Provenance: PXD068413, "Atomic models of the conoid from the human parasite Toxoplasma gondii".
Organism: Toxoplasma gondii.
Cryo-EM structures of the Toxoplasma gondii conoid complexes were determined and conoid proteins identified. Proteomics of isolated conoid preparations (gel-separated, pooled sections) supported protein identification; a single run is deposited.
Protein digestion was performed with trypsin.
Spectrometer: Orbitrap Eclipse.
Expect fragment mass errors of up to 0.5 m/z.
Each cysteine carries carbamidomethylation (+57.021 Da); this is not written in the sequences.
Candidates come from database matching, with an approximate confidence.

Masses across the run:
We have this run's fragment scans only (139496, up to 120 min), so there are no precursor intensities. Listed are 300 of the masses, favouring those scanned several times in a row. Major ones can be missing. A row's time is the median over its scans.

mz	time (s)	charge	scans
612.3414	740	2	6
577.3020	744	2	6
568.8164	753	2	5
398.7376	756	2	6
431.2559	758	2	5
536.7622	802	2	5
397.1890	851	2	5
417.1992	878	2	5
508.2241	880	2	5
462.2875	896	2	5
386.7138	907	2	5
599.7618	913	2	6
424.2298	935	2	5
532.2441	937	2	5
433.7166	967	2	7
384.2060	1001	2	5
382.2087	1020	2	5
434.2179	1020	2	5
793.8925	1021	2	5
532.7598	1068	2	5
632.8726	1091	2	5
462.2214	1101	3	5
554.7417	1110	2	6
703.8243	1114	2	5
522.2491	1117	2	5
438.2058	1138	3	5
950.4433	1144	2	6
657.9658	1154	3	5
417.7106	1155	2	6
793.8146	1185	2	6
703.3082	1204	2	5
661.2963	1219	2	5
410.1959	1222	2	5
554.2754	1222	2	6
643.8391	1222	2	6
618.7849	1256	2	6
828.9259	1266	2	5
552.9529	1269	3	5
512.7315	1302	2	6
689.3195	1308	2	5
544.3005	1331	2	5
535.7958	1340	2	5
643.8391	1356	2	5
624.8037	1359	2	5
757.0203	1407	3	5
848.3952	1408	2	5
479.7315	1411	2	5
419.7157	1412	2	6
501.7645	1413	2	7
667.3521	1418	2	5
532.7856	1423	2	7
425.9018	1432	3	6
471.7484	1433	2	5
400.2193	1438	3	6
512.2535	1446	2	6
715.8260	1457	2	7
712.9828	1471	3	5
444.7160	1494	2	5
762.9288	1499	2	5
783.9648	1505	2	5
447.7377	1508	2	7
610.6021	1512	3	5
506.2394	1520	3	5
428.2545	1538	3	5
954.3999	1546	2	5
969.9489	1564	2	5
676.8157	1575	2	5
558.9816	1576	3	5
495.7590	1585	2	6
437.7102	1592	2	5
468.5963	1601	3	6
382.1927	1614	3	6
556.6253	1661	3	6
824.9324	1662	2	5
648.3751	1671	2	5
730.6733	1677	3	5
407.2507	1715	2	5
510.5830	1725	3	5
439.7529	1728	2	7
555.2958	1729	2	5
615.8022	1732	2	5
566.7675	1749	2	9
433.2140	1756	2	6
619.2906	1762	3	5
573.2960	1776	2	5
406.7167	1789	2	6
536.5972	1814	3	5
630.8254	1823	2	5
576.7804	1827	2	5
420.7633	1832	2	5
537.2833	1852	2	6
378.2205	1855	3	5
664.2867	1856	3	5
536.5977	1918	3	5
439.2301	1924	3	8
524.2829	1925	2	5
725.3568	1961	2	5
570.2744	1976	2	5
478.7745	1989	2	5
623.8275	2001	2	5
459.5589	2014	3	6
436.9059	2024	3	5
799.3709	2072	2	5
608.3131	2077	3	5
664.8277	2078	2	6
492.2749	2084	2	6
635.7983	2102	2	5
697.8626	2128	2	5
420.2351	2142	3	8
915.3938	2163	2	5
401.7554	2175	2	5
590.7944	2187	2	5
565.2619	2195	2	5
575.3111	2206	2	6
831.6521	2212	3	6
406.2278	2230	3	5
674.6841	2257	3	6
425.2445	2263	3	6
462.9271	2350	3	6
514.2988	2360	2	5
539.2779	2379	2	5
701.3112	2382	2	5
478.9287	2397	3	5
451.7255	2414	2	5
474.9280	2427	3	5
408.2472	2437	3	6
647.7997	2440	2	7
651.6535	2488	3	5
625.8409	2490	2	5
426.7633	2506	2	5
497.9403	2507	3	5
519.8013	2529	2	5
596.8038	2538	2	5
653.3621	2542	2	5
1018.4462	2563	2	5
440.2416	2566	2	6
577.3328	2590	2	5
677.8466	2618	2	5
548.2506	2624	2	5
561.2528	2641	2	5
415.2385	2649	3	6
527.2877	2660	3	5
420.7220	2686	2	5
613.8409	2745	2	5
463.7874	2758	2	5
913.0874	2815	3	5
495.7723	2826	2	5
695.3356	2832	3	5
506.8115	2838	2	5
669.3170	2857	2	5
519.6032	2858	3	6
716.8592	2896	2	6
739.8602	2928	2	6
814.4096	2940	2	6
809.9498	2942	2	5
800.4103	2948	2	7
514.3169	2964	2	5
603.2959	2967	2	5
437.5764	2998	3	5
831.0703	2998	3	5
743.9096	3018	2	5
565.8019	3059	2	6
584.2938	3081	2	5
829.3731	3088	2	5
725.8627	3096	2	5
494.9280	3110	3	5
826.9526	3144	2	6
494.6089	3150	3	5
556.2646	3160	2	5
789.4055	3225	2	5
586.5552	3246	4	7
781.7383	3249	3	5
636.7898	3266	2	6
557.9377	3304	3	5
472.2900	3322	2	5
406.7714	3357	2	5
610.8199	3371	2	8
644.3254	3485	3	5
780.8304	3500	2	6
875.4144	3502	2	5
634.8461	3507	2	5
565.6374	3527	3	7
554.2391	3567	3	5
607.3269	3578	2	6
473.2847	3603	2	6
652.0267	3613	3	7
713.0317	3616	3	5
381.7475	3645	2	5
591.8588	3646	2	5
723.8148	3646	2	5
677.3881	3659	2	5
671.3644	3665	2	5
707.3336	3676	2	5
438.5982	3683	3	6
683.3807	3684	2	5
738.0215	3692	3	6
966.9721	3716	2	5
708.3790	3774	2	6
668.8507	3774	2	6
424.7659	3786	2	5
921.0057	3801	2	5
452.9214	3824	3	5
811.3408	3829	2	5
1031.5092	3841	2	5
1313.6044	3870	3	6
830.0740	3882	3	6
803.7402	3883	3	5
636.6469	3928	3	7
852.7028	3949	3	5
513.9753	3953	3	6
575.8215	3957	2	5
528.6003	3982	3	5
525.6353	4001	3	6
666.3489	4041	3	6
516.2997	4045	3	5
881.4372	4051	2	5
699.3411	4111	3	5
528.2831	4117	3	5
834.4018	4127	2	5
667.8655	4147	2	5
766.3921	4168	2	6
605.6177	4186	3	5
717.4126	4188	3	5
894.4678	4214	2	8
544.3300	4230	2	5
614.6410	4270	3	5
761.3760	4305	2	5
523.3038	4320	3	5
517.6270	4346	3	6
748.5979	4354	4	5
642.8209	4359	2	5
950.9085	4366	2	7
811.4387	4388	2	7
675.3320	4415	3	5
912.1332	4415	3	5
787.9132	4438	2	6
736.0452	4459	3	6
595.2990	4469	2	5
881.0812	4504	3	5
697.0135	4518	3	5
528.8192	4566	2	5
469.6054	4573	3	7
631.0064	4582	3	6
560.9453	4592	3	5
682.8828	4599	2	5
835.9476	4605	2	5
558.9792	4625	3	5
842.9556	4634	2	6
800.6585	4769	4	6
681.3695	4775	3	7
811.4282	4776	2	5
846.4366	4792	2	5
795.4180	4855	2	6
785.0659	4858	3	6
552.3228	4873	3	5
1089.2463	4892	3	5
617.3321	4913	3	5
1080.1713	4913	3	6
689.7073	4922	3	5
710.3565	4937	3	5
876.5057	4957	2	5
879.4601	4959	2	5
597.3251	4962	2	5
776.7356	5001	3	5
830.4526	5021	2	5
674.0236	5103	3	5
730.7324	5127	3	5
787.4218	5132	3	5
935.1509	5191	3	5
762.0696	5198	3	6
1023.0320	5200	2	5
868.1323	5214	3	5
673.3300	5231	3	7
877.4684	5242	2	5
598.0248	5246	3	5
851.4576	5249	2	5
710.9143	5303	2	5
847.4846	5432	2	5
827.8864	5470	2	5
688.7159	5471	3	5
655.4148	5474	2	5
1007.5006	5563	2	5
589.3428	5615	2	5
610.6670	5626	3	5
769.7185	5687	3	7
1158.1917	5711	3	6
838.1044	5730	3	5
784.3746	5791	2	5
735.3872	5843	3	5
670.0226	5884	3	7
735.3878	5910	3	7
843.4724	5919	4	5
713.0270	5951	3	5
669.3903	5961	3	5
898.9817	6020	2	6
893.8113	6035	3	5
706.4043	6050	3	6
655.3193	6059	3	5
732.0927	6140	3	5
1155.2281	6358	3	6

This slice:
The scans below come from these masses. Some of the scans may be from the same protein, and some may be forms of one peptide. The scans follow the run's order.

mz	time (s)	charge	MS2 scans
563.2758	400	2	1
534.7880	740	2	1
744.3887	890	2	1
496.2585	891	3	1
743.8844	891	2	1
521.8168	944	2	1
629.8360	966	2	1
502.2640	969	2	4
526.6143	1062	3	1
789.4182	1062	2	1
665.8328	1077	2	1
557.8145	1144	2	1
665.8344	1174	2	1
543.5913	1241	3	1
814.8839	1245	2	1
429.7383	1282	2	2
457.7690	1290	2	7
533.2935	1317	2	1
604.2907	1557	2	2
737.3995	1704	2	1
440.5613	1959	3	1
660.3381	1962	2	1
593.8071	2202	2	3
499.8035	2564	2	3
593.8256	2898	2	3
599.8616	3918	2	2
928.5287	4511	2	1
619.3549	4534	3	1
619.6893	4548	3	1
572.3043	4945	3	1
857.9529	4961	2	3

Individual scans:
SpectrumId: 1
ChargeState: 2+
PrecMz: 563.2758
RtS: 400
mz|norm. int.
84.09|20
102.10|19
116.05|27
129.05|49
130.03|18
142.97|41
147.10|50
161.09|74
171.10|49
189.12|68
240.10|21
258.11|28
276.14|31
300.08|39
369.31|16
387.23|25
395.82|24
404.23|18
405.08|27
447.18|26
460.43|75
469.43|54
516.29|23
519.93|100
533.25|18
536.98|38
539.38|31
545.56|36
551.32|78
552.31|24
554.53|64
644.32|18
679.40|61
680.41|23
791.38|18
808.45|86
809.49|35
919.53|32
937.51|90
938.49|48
First choice: STEEKFQEK
Chance of being right: 99%
Source protein: G protein gamma domain-containing protein (TGRH88_005250, A0A7J6KFX7)
Peak annotations: 129.05 (y1-H2O), 147.10 (y1), 161.09 (a2), 171.10 (b2-H2O), 189.12 (b2), 258.11 (y2-H2O), 276.14 (y2), 300.08 (b3-H2O), 387.23 (y3-NH3), 395.82 (y6-H2O^2), 404.23 (y3), 405.08 (y6^2), 447.18 (b4), 469.43 (y7^2), 519.93 (y8^2), 533.25 (y4-H2O), 551.32 (y4), 552.31 (y4+i), 554.53 (precursor-H2O^2), 679.40 (y5), 680.41 (y5+i), 791.38 (y6-NH3), 808.45 (y6), 809.49 (y6+i), 937.51 (y7), 938.49 (y7+i)

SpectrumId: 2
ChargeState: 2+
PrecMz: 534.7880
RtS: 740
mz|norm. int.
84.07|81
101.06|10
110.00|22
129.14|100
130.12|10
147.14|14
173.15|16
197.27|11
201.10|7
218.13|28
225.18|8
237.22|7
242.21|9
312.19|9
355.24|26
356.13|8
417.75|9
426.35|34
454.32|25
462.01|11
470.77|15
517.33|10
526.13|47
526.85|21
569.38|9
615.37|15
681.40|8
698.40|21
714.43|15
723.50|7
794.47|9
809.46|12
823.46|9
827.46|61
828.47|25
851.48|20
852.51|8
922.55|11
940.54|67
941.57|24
First choice: KLEEDVHAK
Chance of being right: 99%
Source protein: G protein gamma domain-containing protein (TGRH88_005250, A0A7J6KFX7)
Peak annotations: 110.00 (imm(H)), 129.14 (y1-H2O), 147.14 (y1), 201.10 (y2-NH3), 218.13 (y2), 225.18 (b2-NH3), 242.21 (b2), 355.24 (y3), 356.13 (y3+i), 426.35 (b7^2), 454.32 (y4), 462.01 (b8^2 or y8-H2O^2), 470.77 (y8^2), 526.13 (precursor-H2O^2), 569.38 (y5), 615.37 (b5), 681.40 (y6-NH3), 698.40 (y6), 714.43 (b6), 809.46 (y7-H2O), 823.46 (a7), 827.46 (y7), 828.47 (y7+i), 851.48 (b7), 852.51 (b7+i), 922.55 (b8), 940.54 (y8), 941.57 (y8+i)

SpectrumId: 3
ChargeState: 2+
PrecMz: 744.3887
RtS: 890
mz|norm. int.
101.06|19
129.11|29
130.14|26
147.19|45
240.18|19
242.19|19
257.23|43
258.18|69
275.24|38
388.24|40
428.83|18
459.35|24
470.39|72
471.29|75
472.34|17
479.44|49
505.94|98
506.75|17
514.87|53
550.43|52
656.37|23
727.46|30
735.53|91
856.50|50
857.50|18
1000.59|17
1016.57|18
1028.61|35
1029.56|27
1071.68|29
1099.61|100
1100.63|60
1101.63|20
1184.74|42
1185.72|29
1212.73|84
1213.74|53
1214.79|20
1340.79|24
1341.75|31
First choice: RAAGDGQAETAALQK with an M+1 precursor
Chance of being right: 99%
Source protein: G protein gamma domain-containing protein (TGRH88_005250, A0A7J6KFX7)
Peak annotations: 129.11 (a1 or y1-H2O), 147.19 (y1), 257.23 (y2-H2O), 275.24 (y2), 388.24 (y3), 428.83 (b9^2), 459.35 (y4), 471.29 (b5), 472.34 (b5+i), 479.44 (b10^2), 514.87 (b11^2), 550.43 (b12^2), 656.37 (b7), 727.46 (b8), 856.50 (b9), 857.50 (b9+i), 1000.59 (a11), 1016.57 (y10), 1028.61 (b11), 1029.56 (b11+i), 1071.68 (a12), 1099.61 (b12), 1100.63 (b12+i), 1212.73 (b13), 1213.74 (b13+i), 1340.79 (b14)

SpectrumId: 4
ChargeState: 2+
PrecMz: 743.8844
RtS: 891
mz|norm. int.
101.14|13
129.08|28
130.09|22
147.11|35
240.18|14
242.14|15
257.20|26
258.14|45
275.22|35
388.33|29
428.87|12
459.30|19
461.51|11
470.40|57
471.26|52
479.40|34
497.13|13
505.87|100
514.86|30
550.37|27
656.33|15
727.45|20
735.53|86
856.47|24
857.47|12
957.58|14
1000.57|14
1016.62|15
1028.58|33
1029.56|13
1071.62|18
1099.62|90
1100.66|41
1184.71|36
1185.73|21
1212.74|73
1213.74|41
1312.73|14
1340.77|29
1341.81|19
First choice: RAAGDGQAETAALQK
Chance of being right: 99%
Source protein: G protein gamma domain-containing protein (TGRH88_005250, A0A7J6KFX7)
Peak annotations: 129.08 (a1 or y1-H2O), 147.11 (y1), 257.20 (y2-H2O), 275.22 (y2), 388.33 (y3), 428.87 (b9^2), 459.30 (y4), 479.40 (b10^2), 514.86 (b11^2), 550.37 (b12^2), 656.33 (b7), 727.45 (b8), 856.47 (b9), 857.47 (b9+i), 957.58 (b10), 1000.57 (a11), 1016.62 (y10), 1028.58 (b11), 1029.56 (b11+i), 1071.62 (a12), 1099.62 (b12), 1100.66 (b12+i), 1212.74 (b13), 1213.74 (b13+i), 1312.73 (y14-H2O or a14), 1340.77 (b14), 1341.81 (b14+i)

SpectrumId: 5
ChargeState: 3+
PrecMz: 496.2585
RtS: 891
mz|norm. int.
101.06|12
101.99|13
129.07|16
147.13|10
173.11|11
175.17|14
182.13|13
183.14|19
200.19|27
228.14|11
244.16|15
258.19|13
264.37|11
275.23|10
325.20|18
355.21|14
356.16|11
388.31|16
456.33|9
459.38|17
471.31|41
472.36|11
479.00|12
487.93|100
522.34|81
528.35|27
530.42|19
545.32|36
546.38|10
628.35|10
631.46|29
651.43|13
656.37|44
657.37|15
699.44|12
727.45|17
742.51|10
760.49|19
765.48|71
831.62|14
The same neutral mass as scan 4, in a different charge state and at about the same time. Recurring here: scan 4's b7, b8, y1, y2, y3 and y4.
First choice: RAAGDGQAETAALQK
Chance of being right: 99%
Source protein: G protein gamma domain-containing protein (TGRH88_005250, A0A7J6KFX7)
Peak annotations: 147.13 (y1), 200.19 (a2), 228.14 (b2), 258.19 (y2-NH3), 275.23 (y2), 355.21 (b8-H2O^2), 388.31 (y3), 459.38 (y4), 471.31 (b5), 472.36 (b5+i), 528.35 (b6), 530.42 (y5), 631.46 (y6), 656.37 (b7), 657.37 (b7+i), 727.45 (b8), 742.51 (y7-H2O), 760.49 (y7), 831.62 (y8)

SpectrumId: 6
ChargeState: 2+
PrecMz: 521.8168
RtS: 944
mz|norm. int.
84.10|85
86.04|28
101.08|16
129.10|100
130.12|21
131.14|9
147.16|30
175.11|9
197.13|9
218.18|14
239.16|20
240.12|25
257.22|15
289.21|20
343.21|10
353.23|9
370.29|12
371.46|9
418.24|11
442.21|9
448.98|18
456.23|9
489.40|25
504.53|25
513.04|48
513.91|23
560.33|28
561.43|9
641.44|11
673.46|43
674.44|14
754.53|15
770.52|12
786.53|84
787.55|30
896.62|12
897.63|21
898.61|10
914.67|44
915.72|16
First choice: KQLLAAEAAK
Chance of being right: 99%
Source protein: G protein gamma domain-containing protein (TGRH88_005250, A0A7J6KFX7)
Peak annotations: 86.04 (imm(L/I)), 101.08 (a1), 129.10 (y1-H2O), 147.16 (y1), 218.18 (y2), 239.16 (b2-H2O), 240.12 (b2-NH3), 257.22 (b2), 289.21 (y3), 353.23 (b3-NH3), 370.29 (b3), 418.24 (y4), 448.98 (b9^2 or y9-H2O^2), 489.40 (y5), 513.04 (precursor-H2O^2), 560.33 (y6), 561.43 (y6+i), 673.46 (y7), 674.44 (y7+i), 754.53 (b7), 786.53 (y8), 787.55 (y8+i), 896.62 (b9), 914.67 (y9), 915.72 (y9+i)

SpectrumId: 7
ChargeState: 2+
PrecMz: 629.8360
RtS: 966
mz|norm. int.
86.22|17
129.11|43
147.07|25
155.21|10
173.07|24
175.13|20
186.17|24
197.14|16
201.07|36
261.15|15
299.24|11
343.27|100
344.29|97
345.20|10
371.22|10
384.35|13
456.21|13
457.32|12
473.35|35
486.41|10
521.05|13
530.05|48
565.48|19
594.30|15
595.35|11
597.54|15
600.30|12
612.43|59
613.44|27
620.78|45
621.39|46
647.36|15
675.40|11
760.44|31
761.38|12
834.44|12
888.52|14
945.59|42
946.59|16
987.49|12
First choice: EAIGKLEQENK
Chance of being right: 99%
Source protein: G protein gamma domain-containing protein (TGRH88_005250, A0A7J6KFX7)
Peak annotations: 86.22 (imm(L/I)), 129.11 (y1-H2O), 147.07 (y1), 173.07 (a2), 201.07 (b2), 261.15 (y2), 343.27 (a4), 371.22 (b4), 473.35 (y8^2), 530.05 (y9^2), 565.48 (y10^2), 612.43 (b6), 613.44 (b6+i), 620.78 (precursor-H2O^2), 647.36 (y5), 760.44 (y6), 761.38 (y6+i), 888.52 (y7), 945.59 (y8), 946.59 (y8+i)

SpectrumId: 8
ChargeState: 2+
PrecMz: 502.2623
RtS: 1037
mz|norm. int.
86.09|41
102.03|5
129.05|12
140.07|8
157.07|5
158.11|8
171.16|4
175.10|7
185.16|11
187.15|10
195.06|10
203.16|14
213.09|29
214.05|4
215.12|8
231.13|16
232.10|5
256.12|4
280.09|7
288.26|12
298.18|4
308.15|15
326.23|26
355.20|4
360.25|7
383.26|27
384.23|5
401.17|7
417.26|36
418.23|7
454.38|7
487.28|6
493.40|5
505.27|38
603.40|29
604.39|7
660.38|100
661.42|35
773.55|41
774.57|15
First choice: ETLGVSGGAGR
Chance of being right: 99%
Source protein: G protein gamma domain-containing protein (TGRH88_005250, A0A7J6KFX7)
Peak annotations: 86.09 (imm(L/I)), 102.03 (a1), 157.07 (y1-H2O), 158.11 (y1-NH3), 175.10 (y1), 203.16 (a2), 213.09 (b2-H2O), 215.12 (y2-NH3), 231.13 (b2), 326.23 (b3-H2O), 360.25 (y4), 383.26 (b4-H2O), 401.17 (b4), 417.26 (y5), 418.23 (y5+i), 487.28 (y6-NH3), 493.40 (precursor-H2O^2), 603.40 (y7), 604.39 (y7+i), 660.38 (y8), 661.42 (y8+i), 773.55 (y9), 774.57 (y9+i)

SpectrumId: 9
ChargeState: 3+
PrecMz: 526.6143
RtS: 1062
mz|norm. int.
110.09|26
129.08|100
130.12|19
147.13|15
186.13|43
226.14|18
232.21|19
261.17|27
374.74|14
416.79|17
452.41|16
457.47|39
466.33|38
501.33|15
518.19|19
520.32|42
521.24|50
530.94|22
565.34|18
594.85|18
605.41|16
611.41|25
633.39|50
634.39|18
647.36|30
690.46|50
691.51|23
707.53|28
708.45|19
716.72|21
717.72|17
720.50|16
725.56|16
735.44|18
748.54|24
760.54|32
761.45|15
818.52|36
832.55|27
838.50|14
Compared with scan 7, this peptide measures about 319.16 Da heavier. The peaks in common include that scan's y1, y2, y5, y6 and y10^2. Shifted by that mass: that scan's b2 to 520.32 (b4 here), b4 to 690.46 (b6 here).
First choice: YREAIGKLEQENK
Chance of being right: 99%
Source protein: G protein gamma domain-containing protein (TGRH88_005250, A0A7J6KFX7)
Peak annotations: 129.08 (y1-H2O), 147.13 (y1), 261.17 (y2), 457.47 (b8-H2O^2), 466.33 (b8^2), 501.33 (y4-NH3), 518.19 (y4), 520.32 (b4), 530.94 (b9^2), 565.34 (y10^2), 594.85 (b10^2), 605.41 (a5), 633.39 (b5), 634.39 (b5+i), 647.36 (y5), 690.46 (b6), 691.51 (b6+i), 707.53 (b12-H2O^2), 716.72 (b12^2), 760.54 (y6), 761.45 (y6+i), 818.52 (b7)

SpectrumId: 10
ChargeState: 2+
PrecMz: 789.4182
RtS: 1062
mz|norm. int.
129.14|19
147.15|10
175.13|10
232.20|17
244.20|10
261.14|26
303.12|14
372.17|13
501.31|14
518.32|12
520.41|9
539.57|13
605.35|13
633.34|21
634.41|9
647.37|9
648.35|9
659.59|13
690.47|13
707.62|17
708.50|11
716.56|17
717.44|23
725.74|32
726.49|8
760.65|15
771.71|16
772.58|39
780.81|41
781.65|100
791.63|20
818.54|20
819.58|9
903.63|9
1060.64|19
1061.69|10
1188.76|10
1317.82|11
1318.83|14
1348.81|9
The same neutral mass as scan 9, at another charge and at about the same time. The peaks in common include that scan's b6, b7, b12^2, y1, y2, y4, y5 and y6.
First choice: YREAIGKLEQENK
Chance of being right: 99%
Source protein: G protein gamma domain-containing protein (TGRH88_005250, A0A7J6KFX7)
Peak annotations: 129.14 (y1-H2O), 147.15 (y1), 244.20 (y2-NH3), 261.14 (y2), 303.12 (b2-NH3), 501.31 (y4-NH3), 518.32 (y4), 520.41 (b4), 605.35 (a5), 633.34 (b5), 634.41 (b5+i), 647.37 (y5), 659.59 (b11^2), 690.47 (b6), 716.56 (b12^2), 760.65 (y6), 780.81 (precursor-H2O^2), 818.54 (b7), 819.58 (b7+i), 903.63 (a8), 1060.64 (b9), 1061.69 (b9+i), 1188.76 (b10), 1317.82 (b11)

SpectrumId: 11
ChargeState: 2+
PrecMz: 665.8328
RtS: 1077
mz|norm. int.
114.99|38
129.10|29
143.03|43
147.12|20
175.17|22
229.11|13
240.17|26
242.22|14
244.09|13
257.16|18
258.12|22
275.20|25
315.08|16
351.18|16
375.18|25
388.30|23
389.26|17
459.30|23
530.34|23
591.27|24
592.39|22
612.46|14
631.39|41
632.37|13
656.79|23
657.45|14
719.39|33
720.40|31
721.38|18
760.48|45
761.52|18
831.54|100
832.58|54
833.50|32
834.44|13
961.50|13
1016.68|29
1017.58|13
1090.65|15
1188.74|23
Against scan 5, this peptide measures about 156.10 Da lighter. The peaks in common include that scan's y1, y2, y3, y4, y5, y6, y7 and y8. Shifted by that mass: scan 5's b5 to 315.08 (b4 here).
First choice: AAGDGQAETAALQK
Chance of being right: 99%
Source protein: G protein gamma domain-containing protein (TGRH88_005250, A0A7J6KFX7)
Peak annotations: 114.99 (a2), 129.10 (y1-H2O), 143.03 (b2), 147.12 (y1), 257.16 (y2-H2O), 258.12 (y2-NH3), 275.20 (y2), 315.08 (b4), 388.30 (y3), 459.30 (y4), 530.34 (y5), 631.39 (y6), 632.37 (y6+i), 656.79 (precursor-H2O^2), 760.48 (y7), 761.52 (y7+i), 831.54 (y8), 832.58 (y8+i), 1016.68 (y10), 1017.58 (y10+i), 1188.74 (y12)

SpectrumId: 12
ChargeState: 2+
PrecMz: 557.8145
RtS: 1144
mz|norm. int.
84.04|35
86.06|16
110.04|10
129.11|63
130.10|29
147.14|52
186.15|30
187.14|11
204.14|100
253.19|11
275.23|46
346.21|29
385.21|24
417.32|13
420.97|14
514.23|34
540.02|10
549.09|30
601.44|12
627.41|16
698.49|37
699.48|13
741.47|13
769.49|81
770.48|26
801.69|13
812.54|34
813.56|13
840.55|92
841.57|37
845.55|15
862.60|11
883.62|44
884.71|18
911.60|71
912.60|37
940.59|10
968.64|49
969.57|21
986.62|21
First choice: LREDLAAAAGK
Chance of being right: 99%
Source protein: G protein gamma domain-containing protein (TGRH88_005250, A0A7J6KFX7)
Peak annotations: 129.11 (y1-H2O), 147.14 (y1), 186.15 (y2-H2O), 204.14 (y2), 253.19 (b2-NH3), 275.23 (y3), 346.21 (y4), 417.32 (y5), 420.97 (b8^2), 514.23 (b4), 549.09 (precursor-H2O^2), 601.44 (y7), 627.41 (b5), 698.49 (b6), 699.48 (b6+i), 741.47 (a7), 769.49 (b7), 770.48 (b7+i), 840.55 (b8), 841.57 (b8+i), 845.55 (y9), 911.60 (b9), 912.60 (b9+i), 940.59 (a10), 968.64 (b10), 969.57 (b10+i)

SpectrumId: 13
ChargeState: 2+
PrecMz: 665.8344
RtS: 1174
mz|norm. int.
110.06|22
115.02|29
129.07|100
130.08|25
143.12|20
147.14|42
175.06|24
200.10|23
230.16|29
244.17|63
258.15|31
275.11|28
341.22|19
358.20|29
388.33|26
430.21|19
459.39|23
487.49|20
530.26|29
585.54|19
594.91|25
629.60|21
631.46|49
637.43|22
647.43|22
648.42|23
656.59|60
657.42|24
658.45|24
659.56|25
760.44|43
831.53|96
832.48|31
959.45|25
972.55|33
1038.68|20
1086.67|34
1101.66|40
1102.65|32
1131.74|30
The same precursor as scan 11, but 2 min later. Shared peaks include that scan's y1, y2, y3, y4, y5, y6, y7 and y8.
First choice: AAGDGQAETAALQK
Chance of being right: 99%
Source protein: G protein gamma domain-containing protein (TGRH88_005250, A0A7J6KFX7)
Peak annotations: 115.02 (a2), 129.07 (y1-H2O), 143.12 (b2), 147.14 (y1), 200.10 (b3), 275.11 (y2), 388.33 (y3), 459.39 (y4), 530.26 (y5), 594.91 (y12^2), 631.46 (y6), 656.59 (precursor-H2O^2), 760.44 (y7), 831.53 (y8), 832.48 (y8+i), 959.45 (y9), 1038.68 (b12-H2O), 1131.74 (y11)

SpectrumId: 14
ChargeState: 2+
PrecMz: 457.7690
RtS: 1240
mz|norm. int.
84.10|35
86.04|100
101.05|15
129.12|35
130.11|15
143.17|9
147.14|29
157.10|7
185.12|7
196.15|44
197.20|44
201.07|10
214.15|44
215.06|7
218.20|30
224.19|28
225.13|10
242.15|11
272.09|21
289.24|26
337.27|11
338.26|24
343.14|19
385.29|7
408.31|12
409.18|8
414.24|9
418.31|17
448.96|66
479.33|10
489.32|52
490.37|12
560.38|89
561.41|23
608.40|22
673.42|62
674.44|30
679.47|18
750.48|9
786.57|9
Relative to scan 6, the neutral mass is about 128.10 Da lighter. Recurring here: that scan's y1, y2, y3, y4, y5, y6, y7 and y8. Moved by the same mass: scan 6's b3 to 242.15 (b2 here).
First choice: QLLAAEAAK
Chance of being right: 99%
Source protein: G protein gamma domain-containing protein (TGRH88_005250, A0A7J6KFX7)
Peak annotations: 86.04 (imm(L/I)), 101.05 (a1), 129.12 (y1-H2O), 147.14 (y1), 214.15 (a2), 218.20 (y2), 224.19 (b2-H2O), 242.15 (b2), 289.24 (y3), 337.27 (b3-H2O), 338.26 (b3-NH3), 408.31 (b4-H2O), 418.31 (y4), 448.96 (precursor-H2O^2), 479.33 (b5-H2O), 489.32 (y5), 490.37 (y5+i), 560.38 (y6), 561.41 (y6+i), 608.40 (b6-H2O), 673.42 (y7), 674.44 (y7+i), 679.47 (b7-H2O), 750.48 (b8-H2O), 786.57 (y8)

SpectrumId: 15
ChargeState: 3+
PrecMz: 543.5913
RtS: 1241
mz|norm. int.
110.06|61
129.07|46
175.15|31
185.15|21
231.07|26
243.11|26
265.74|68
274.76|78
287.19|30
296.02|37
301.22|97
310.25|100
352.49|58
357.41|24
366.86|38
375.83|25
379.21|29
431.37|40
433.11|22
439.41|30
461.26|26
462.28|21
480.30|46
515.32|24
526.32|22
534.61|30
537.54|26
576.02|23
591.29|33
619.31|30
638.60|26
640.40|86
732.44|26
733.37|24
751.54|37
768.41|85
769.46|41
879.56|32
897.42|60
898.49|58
First choice: HSVHSALEQCTGFR
Chance of being right: 99%
Source protein: G protein gamma domain-containing protein (TGRH88_005250, A0A7J6KFX7)
Peak annotations: 110.06 (imm(H)), 175.15 (y1), 231.07 (b4^2), 274.76 (b5^2), 310.25 (b6^2), 366.86 (b7^2), 379.21 (y3), 431.37 (b8^2), 461.26 (b4), 480.30 (y4), 619.31 (b6), 640.40 (y5), 732.44 (b7), 768.41 (y6), 769.46 (y6+i), 897.42 (y7)

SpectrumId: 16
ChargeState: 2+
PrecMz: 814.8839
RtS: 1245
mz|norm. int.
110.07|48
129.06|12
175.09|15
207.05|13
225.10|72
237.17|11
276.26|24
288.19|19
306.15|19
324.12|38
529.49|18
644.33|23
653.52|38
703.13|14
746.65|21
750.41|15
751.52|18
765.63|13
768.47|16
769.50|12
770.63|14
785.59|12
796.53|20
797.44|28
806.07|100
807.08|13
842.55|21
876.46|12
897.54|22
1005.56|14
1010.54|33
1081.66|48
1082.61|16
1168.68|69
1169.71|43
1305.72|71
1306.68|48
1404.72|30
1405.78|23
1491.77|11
Same neutral mass as scan 15, at another charge and at about the same time. Recurring here: that scan's y1, y6 and y7.
First choice: HSVHSALEQCTGFR
Chance of being right: 99%
Source protein: G protein gamma domain-containing protein (TGRH88_005250, A0A7J6KFX7)
Peak annotations: 175.09 (y1), 207.05 (b2-H2O), 225.10 (b2), 306.15 (b3-H2O), 324.12 (b3), 653.52 (y11^2), 703.13 (y12^2), 746.65 (y13^2), 750.41 (y6-H2O), 751.52 (y6-NH3), 768.47 (y6), 806.07 (precursor-H2O^2), 897.54 (y7), 1010.54 (y8), 1081.66 (y9), 1082.61 (y9+i), 1168.68 (y10), 1169.71 (y10+i), 1305.72 (y11), 1306.68 (y11+i), 1404.72 (y12), 1405.78 (y12+i), 1491.77 (y13)

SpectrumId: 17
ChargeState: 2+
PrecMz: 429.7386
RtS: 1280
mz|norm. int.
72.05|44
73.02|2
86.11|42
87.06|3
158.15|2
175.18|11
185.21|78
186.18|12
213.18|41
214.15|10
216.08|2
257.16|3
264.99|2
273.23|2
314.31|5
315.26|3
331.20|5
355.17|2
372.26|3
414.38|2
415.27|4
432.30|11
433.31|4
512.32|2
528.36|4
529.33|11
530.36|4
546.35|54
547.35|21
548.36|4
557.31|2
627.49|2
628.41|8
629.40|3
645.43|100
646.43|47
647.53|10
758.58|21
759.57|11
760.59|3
First choice: AWGVGGRR
Chance of being right: 35%
Not ruled out: QGARDRR, probability 5%; anything else, probability 60%
More than one sequence is compatible with the scan.
Source protein: G protein gamma domain-containing protein (TGRH88_005250, A0A7J6KFX7), if the peptide is right
Peak annotations for the leading candidate: 72.05 (imm(V)), 158.15 (y1-NH3), 175.18 (y1), 314.31 (y2-NH3), 331.20 (y2), 414.38 (b4), 528.36 (b6)

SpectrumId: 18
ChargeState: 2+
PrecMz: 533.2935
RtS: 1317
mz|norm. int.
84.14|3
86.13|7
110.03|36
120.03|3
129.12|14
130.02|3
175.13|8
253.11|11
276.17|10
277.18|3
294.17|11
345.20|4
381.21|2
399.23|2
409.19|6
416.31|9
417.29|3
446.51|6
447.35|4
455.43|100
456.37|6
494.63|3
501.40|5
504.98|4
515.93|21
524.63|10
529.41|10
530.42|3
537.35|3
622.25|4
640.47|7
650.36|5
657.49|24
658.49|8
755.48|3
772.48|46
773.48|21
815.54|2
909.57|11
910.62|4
First choice: GVHDQLAGLR
Chance of being right: 99%
Source protein: G protein gamma domain-containing protein (TGRH88_005250, A0A7J6KFX7)
Peak annotations: 86.13 (imm(L/I)), 110.03 (imm(H)), 129.12 (a2), 175.13 (y1), 276.17 (b3-H2O), 294.17 (b3), 345.20 (y3), 381.21 (a4), 399.23 (y4-NH3), 409.19 (b4), 416.31 (y4), 417.29 (y4+i), 455.43 (y8^2), 504.98 (y9^2), 524.63 (precursor-H2O^2), 529.41 (y5), 530.42 (y5+i), 537.35 (b5), 640.47 (y6-NH3), 650.36 (b6), 657.49 (y6), 658.49 (y6+i), 755.48 (y7-NH3), 772.48 (y7), 773.48 (y7+i), 909.57 (y8), 910.62 (y8+i)

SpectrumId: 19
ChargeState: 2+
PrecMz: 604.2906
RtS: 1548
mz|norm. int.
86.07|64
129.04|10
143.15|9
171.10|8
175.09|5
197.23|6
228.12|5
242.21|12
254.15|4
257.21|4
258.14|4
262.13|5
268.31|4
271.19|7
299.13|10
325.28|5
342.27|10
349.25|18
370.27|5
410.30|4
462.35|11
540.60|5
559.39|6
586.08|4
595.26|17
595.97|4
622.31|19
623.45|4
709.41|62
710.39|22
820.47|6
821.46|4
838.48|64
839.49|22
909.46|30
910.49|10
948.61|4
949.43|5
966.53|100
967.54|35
First choice: AGLGAESCLSSR
Chance of being right: 99%
Source protein: G protein gamma domain-containing protein (TGRH88_005250, A0A7J6KFX7)
Peak annotations: 86.07 (imm(L/I)), 129.04 (b2), 175.09 (y1), 242.21 (b3), 262.13 (y2), 271.19 (a4), 299.13 (b4), 342.27 (a5), 349.25 (y3), 370.27 (b5), 462.35 (y4), 595.26 (precursor-H2O^2), 622.31 (y5), 623.45 (y5+i), 709.41 (y6), 710.39 (y6+i), 820.47 (y7-H2O), 838.48 (y7), 839.49 (y7+i), 909.46 (y8), 910.49 (y8+i), 948.61 (y9-H2O), 949.43 (y9-NH3), 966.53 (y9), 967.54 (y9+i)

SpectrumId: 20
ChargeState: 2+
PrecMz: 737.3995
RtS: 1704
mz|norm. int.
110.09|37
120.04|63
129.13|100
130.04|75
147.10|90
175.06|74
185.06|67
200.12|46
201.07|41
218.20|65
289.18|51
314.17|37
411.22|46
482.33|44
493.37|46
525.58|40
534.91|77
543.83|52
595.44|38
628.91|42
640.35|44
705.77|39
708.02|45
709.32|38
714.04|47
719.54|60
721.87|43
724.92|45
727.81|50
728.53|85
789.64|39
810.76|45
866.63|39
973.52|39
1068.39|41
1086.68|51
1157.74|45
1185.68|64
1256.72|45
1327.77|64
First choice: SLLEGREEATVAAK
Chance of being right: 99%
Source protein: G protein gamma domain-containing protein (TGRH88_005250, A0A7J6KFX7)
Peak annotations: 129.13 (y1-H2O), 147.10 (y1), 200.12 (y2-H2O), 218.20 (y2), 289.18 (y3), 314.17 (b3), 482.33 (b5-H2O), 543.83 (b10^2), 728.53 (precursor-H2O^2), 1086.68 (b10), 1185.68 (b11), 1256.72 (b12), 1327.77 (b13)

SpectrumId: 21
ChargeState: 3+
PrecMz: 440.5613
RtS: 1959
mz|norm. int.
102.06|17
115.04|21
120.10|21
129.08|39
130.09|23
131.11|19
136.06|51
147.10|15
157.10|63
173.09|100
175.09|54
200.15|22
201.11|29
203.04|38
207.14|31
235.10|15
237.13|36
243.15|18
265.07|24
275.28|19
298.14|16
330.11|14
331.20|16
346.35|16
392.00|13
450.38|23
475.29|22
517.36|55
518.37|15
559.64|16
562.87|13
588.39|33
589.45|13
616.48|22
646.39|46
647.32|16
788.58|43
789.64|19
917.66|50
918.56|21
First choice: SDSLEAELEAKK
Chance of being right: 99%
Source protein: G protein gamma domain-containing protein (TGRH88_005250, A0A7J6KFX7)
Peak annotations: 102.06 (b2^2), 129.08 (y1-H2O), 147.10 (y1), 175.09 (a2), 203.04 (b2), 275.28 (y2), 346.35 (y3), 450.38 (y8-H2O^2), 475.29 (y4), 559.64 (y10^2), 588.39 (y5), 589.45 (y5+i), 788.58 (y7), 789.64 (y7+i), 917.66 (y8), 918.56 (y8+i)

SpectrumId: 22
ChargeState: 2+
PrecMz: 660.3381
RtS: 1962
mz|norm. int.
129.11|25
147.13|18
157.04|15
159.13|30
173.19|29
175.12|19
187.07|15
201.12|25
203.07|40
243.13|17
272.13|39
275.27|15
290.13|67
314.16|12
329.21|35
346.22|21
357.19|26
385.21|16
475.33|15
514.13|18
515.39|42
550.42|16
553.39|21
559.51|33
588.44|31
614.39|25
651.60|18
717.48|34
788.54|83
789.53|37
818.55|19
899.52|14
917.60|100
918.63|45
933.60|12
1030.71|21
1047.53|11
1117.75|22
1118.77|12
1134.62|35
Same neutral mass as scan 21, in a different charge state and at about the same time. The peaks in common include that scan's y1, y2, y3, y4, y5, y7, y8 and y10^2.
First choice: SDSLEAELEAKK
Chance of being right: 99%
Source protein: G protein gamma domain-containing protein (TGRH88_005250, A0A7J6KFX7)
Peak annotations: 129.11 (y1-H2O), 147.13 (y1), 175.12 (a2), 203.07 (b2), 272.13 (b3-H2O), 275.27 (y2), 290.13 (b3), 346.22 (y3), 385.21 (b4-H2O), 475.33 (y4), 514.13 (b5-H2O), 550.42 (y10-H2O^2), 559.51 (y10^2), 588.44 (y5), 651.60 (precursor-H2O^2), 717.48 (y6), 788.54 (y7), 789.53 (y7+i), 899.52 (y8-H2O), 917.60 (y8), 918.63 (y8+i), 1030.71 (y9), 1117.75 (y10), 1118.77 (y10+i)

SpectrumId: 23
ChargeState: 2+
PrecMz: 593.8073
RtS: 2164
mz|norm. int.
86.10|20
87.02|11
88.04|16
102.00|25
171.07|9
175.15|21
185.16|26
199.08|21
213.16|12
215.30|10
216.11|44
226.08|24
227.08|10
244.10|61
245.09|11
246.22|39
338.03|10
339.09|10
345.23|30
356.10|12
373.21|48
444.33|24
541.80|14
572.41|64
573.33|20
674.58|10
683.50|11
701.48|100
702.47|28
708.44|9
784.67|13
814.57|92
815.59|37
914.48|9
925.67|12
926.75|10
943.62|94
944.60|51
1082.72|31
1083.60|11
First choice: NEELEQVVAR
Chance of being right: 99%
Source protein: G protein gamma domain-containing protein (TGRH88_005250, A0A7J6KFX7)
Peak annotations: 86.10 (imm(L/I)), 175.15 (y1), 216.11 (a2), 226.08 (b2-H2O), 244.10 (b2), 246.22 (y2), 345.23 (a3 or y3), 356.10 (b3-NH3), 373.21 (b3), 444.33 (y4), 572.41 (y5), 573.33 (y5+i), 683.50 (y6-H2O), 701.48 (y6), 702.47 (y6+i), 814.57 (y7), 815.59 (y7+i), 943.62 (y8), 944.60 (y8+i)

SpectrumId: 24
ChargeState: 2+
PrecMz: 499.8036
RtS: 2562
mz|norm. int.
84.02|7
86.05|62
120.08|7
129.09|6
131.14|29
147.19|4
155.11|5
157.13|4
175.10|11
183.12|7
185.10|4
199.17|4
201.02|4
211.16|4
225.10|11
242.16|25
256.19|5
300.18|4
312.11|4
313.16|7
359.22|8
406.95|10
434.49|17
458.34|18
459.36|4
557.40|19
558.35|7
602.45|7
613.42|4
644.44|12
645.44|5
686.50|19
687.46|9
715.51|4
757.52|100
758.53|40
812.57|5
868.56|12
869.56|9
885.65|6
First choice: LQAEVVALR
Chance of being right: 99%
Source protein: G protein gamma domain-containing protein (TGRH88_005250, A0A7J6KFX7)
Peak annotations: 157.13 (y1-H2O), 175.10 (y1), 225.10 (b2-NH3), 242.16 (b2), 313.16 (b3), 359.22 (y3), 434.49 (y8-H2O^2), 458.34 (y4), 459.36 (y4+i), 557.40 (y5), 558.35 (y5+i), 686.50 (y6), 687.46 (y6+i), 757.52 (y7), 758.53 (y7+i), 868.56 (y8-NH3), 869.56 (y8-NH3+i), 885.65 (y8)

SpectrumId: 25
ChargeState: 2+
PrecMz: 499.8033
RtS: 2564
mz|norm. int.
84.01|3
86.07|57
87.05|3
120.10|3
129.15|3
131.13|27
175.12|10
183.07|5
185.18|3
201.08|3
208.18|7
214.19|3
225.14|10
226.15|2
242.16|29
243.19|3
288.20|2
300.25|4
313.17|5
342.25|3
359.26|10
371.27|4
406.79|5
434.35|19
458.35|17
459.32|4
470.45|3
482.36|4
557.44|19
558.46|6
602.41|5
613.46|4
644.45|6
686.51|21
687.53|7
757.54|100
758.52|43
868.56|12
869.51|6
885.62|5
The same precursor as scan 24 and at about the same time. Shared peaks include that scan's b3, y1, y3, y4, y5, y6, y7 and y8.
First choice: LQAEVVALR
Chance of being right: 99%
Source protein: G protein gamma domain-containing protein (TGRH88_005250, A0A7J6KFX7)
Peak annotations: 175.12 (y1), 214.19 (a2), 225.14 (b2-NH3), 242.16 (b2), 288.20 (y2), 313.17 (b3), 342.25 (y3-NH3), 359.26 (y3), 434.35 (y8-H2O^2), 458.35 (y4), 459.32 (y4+i), 557.44 (y5), 558.46 (y5+i), 686.51 (y6), 687.53 (y6+i), 757.54 (y7), 758.52 (y7+i), 868.56 (y8-NH3), 869.51 (y8-NH3+i), 885.62 (y8)

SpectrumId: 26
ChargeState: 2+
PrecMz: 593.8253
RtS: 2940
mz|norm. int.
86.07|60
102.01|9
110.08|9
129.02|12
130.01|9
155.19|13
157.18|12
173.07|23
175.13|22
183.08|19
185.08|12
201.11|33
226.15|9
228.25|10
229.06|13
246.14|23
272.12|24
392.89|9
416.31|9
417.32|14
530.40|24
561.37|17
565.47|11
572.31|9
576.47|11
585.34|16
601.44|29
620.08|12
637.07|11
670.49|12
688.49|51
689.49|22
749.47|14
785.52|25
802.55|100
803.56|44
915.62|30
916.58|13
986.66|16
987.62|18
First choice: EAALNSALLER
Chance of being right: 99%
Source protein: G protein gamma domain-containing protein (TGRH88_005250, A0A7J6KFX7)
Peak annotations: 86.07 (imm(L/I)), 102.01 (a1), 157.18 (y1-H2O), 173.07 (a2), 175.13 (y1), 183.08 (b2-H2O), 201.11 (b2), 272.12 (b3), 392.89 (y7-H2O^2), 417.32 (y3), 530.40 (y4), 601.44 (y5), 670.49 (y6-H2O), 688.49 (y6), 689.49 (y6+i), 785.52 (y7-NH3), 802.55 (y7), 803.56 (y7+i), 915.62 (y8), 916.58 (y8+i), 986.66 (y9)

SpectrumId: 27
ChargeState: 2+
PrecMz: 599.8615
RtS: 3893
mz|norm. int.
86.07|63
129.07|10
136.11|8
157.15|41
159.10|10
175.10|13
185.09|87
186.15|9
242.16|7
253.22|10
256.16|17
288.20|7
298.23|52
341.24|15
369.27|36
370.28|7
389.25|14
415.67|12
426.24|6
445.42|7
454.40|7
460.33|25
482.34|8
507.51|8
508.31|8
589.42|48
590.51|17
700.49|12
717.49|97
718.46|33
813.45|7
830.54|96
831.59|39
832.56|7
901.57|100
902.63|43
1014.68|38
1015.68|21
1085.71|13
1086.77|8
First choice: LALALQEATLR
Chance of being right: 99%
Source protein: G protein gamma domain-containing protein (TGRH88_005250, A0A7J6KFX7)
Peak annotations: 157.15 (a2), 175.10 (y1), 185.09 (b2), 288.20 (y2), 298.23 (b3), 341.24 (a4), 369.27 (b4), 370.28 (b4+i), 389.25 (y3), 415.67 (y7^2), 454.40 (a5), 460.33 (y4), 482.34 (b5), 589.42 (y5), 590.51 (y5+i), 700.49 (y6-NH3), 717.49 (y6), 718.46 (y6+i), 813.45 (y7-NH3), 830.54 (y7), 831.59 (y7+i), 901.57 (y8), 902.63 (y8+i), 1014.68 (y9), 1015.68 (y9+i), 1085.71 (y10), 1086.77 (y10+i)

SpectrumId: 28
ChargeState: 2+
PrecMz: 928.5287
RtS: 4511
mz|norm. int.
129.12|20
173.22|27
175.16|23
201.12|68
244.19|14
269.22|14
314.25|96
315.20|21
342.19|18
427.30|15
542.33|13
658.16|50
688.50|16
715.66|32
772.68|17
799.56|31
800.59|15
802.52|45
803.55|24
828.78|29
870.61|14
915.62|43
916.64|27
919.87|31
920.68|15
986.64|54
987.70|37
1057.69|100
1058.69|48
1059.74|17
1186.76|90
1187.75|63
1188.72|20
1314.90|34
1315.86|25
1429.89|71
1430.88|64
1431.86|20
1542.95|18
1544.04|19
Relative to scan 26, this peptide measures about 669.41 Da heavier. The peaks in common include scan 26's y1, y6, y7, y8 and y9. Moved by the same mass: that scan's b2 to 870.61 (b8 here).
First choice: SLLIDKEAALNSALLER
Chance of being right: 99%
Source protein: G protein gamma domain-containing protein (TGRH88_005250, A0A7J6KFX7)
Peak annotations: 173.22 (a2), 175.16 (y1), 201.12 (b2), 314.25 (b3), 427.30 (b4), 542.33 (b5), 658.16 (y12^2), 688.50 (y6), 715.66 (y13^2), 799.56 (b7), 800.59 (b7+i), 802.52 (y7), 803.55 (y7+i), 828.78 (y15^2), 870.61 (b8), 915.62 (y8), 916.64 (y8+i), 919.87 (precursor-H2O^2), 986.64 (y9), 987.70 (y9+i), 1057.69 (y10), 1058.69 (y10+i), 1186.76 (y11), 1187.75 (y11+i), 1314.90 (y12), 1315.86 (y12+i), 1429.89 (y13), 1430.88 (y13+i), 1542.95 (y14), 1544.04 (y14+i)

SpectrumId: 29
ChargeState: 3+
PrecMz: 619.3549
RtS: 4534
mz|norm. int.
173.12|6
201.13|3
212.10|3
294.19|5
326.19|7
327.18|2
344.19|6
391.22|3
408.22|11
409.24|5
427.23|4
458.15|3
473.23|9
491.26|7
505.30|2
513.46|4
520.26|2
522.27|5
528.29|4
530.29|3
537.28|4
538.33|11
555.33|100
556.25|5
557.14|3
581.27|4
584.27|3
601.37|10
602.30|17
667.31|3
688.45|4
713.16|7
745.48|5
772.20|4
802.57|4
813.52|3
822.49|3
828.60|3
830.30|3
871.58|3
The same neutral mass as scan 28, in a different charge state and at about the same time. Recurring here: that scan's b2, y6, y7 and y15^2.
First choice: SLLIDKEAALNSALLER
Chance of being right: 99%
Source protein: G protein gamma domain-containing protein (TGRH88_005250, A0A7J6KFX7)
Peak annotations: 173.12 (a2), 201.13 (b2), 530.29 (y4), 601.37 (y5), 688.45 (y6), 772.20 (y14^2), 802.57 (y7), 828.60 (y15^2)

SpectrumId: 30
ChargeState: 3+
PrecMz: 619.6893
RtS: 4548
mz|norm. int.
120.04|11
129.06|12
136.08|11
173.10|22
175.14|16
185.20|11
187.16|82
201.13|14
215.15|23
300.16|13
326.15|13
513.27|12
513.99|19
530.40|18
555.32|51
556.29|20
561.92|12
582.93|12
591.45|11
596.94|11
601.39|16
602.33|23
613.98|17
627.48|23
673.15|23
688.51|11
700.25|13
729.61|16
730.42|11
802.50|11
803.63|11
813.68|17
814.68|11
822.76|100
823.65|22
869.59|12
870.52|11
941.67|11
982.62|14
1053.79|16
First choice: SLLIDKEAALNSALLER with an M+1 precursor
Chance of being right: 99%
Source protein: G protein gamma domain-containing protein (TGRH88_005250, A0A7J6KFX7)
Peak annotations: 173.10 (a2), 175.14 (y1), 201.13 (b2), 513.27 (y4-NH3), 530.40 (y4), 601.39 (y5), 688.51 (y6), 802.50 (y7), 941.67 (b9)

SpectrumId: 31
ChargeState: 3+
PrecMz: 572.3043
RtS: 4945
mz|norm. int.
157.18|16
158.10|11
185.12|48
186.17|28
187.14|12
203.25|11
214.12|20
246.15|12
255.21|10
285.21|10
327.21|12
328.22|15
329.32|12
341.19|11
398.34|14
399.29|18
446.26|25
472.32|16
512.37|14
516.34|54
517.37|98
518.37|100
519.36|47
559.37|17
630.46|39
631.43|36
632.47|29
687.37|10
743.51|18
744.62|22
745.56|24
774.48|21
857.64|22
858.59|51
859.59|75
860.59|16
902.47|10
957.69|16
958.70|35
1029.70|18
First choice: TEGLVAELQSQIAEAR
Chance of being right: 45%
Not ruled out: TEGIVAELQSQIAEAR, probability 45%
Leucine and isoleucine cannot be told apart here.
Source protein: G protein gamma domain-containing protein (TGRH88_005250, A0A7J6KFX7)
Peak annotations for the leading candidate: 157.18 (y1-H2O), 203.25 (a2), 246.15 (y2), 398.34 (b8-H2O^2), 446.26 (y4), 472.32 (a5), 559.37 (y5), 687.37 (y6), 774.48 (y7), 902.47 (y8)

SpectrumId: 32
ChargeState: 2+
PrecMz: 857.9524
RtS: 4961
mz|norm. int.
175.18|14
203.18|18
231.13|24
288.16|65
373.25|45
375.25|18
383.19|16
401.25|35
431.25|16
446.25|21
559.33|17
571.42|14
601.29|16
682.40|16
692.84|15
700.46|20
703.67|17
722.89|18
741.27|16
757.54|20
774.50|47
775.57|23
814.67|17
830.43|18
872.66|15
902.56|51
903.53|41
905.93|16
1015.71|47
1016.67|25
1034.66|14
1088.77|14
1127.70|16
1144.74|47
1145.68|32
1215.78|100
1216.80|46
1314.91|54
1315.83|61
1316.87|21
First choice: TEGLVAELQSQIAEAR
Chance of being right: 50%
Not ruled out: TEGIVAELQSQIAEAR, probability 50%
Leucine and isoleucine cannot be told apart here.
Source protein: G protein gamma domain-containing protein (TGRH88_005250, A0A7J6KFX7)
Peak annotations for the leading candidate: 175.18 (y1), 203.18 (a2), 231.13 (b2), 288.16 (b3), 373.25 (a4), 375.25 (y3), 383.19 (b4-H2O), 401.25 (b4), 446.25 (y4), 559.33 (y5), 571.42 (b6), 682.40 (b7-H2O), 700.46 (b7), 757.54 (y7-NH3), 774.50 (y7), 775.57 (y7+i), 902.56 (y8), 1015.71 (y9), 1016.67 (y9+i), 1127.70 (y10-NH3), 1144.74 (y10), 1145.68 (y10+i), 1215.78 (y11), 1216.80 (y11+i), 1314.91 (y12)

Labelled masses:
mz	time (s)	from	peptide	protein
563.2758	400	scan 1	STEEKFQEK	G protein gamma domain-containing protein (A0A7J6KFX7)
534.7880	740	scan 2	KLEEDVHAK	G protein gamma domain-containing protein (A0A7J6KFX7)
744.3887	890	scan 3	RAAGDGQAETAALQK with an M+1 precursor	G protein gamma domain-containing protein (A0A7J6KFX7)
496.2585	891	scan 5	RAAGDGQAETAALQK	G protein gamma domain-containing protein (A0A7J6KFX7)
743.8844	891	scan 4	RAAGDGQAETAALQK	G protein gamma domain-containing protein (A0A7J6KFX7)
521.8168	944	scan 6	KQLLAAEAAK	G protein gamma domain-containing protein (A0A7J6KFX7)
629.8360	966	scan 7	EAIGKLEQENK	G protein gamma domain-containing protein (A0A7J6KFX7)
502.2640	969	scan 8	ETLGVSGGAGR	G protein gamma domain-containing protein (A0A7J6KFX7)
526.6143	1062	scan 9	YREAIGKLEQENK	G protein gamma domain-containing protein (A0A7J6KFX7)
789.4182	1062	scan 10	YREAIGKLEQENK	G protein gamma domain-containing protein (A0A7J6KFX7)
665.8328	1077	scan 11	AAGDGQAETAALQK	G protein gamma domain-containing protein (A0A7J6KFX7)
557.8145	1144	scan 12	LREDLAAAAGK	G protein gamma domain-containing protein (A0A7J6KFX7)
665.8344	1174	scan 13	AAGDGQAETAALQK	G protein gamma domain-containing protein (A0A7J6KFX7)
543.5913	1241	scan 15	HSVHSALEQCTGFR	G protein gamma domain-containing protein (A0A7J6KFX7)
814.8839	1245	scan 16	HSVHSALEQCTGFR	G protein gamma domain-containing protein (A0A7J6KFX7)
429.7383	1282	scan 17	AWGVGGRR (only a guess)	G protein gamma domain-containing protein (A0A7J6KFX7), if the peptide is right
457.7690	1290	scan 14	QLLAAEAAK	G protein gamma domain-containing protein (A0A7J6KFX7)
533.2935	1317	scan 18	GVHDQLAGLR	G protein gamma domain-containing protein (A0A7J6KFX7)
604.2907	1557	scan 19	AGLGAESCLSSR	G protein gamma domain-containing protein (A0A7J6KFX7)
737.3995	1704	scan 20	SLLEGREEATVAAK	G protein gamma domain-containing protein (A0A7J6KFX7)
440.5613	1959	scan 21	SDSLEAELEAKK	G protein gamma domain-containing protein (A0A7J6KFX7)
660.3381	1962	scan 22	SDSLEAELEAKK	G protein gamma domain-containing protein (A0A7J6KFX7)
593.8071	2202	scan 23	NEELEQVVAR	G protein gamma domain-containing protein (A0A7J6KFX7)
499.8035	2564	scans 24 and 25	LQAEVVALR	G protein gamma domain-containing protein (A0A7J6KFX7)
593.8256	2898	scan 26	EAALNSALLER	G protein gamma domain-containing protein (A0A7J6KFX7)
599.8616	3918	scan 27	LALALQEATLR	G protein gamma domain-containing protein (A0A7J6KFX7)
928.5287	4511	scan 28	SLLIDKEAALNSALLER	G protein gamma domain-containing protein (A0A7J6KFX7)
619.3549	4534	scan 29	SLLIDKEAALNSALLER	G protein gamma domain-containing protein (A0A7J6KFX7)
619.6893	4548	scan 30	SLLIDKEAALNSALLER with an M+1 precursor	G protein gamma domain-containing protein (A0A7J6KFX7)
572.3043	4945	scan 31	TEGLVAELQSQIAEAR (I or L uncertain)	G protein gamma domain-containing protein (A0A7J6KFX7)
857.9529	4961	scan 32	TEGLVAELQSQIAEAR (I or L uncertain)	G protein gamma domain-containing protein (A0A7J6KFX7)

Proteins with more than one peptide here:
- Scans 1, 2, 3, 4, 5, 6, 7, 8, 9, 10, 11, 12, 13, 14, 15, 16, 18, 19, 20, 21, 22, 23, 24, 25, 26, 27, 28, 29, 30, 31 and 32: 21 peptides of G protein gamma domain-containing protein (TGRH88_005250, A0A7J6KFX7). These scans cover residues 544-557, 624-636, 762-772, 775-786, 810-836, 848-861, 884-892, 896-911, 931-963, 969-989, 1004-1024 and 1087-1097 of its 3402 residues. Scan 17 may belong here too.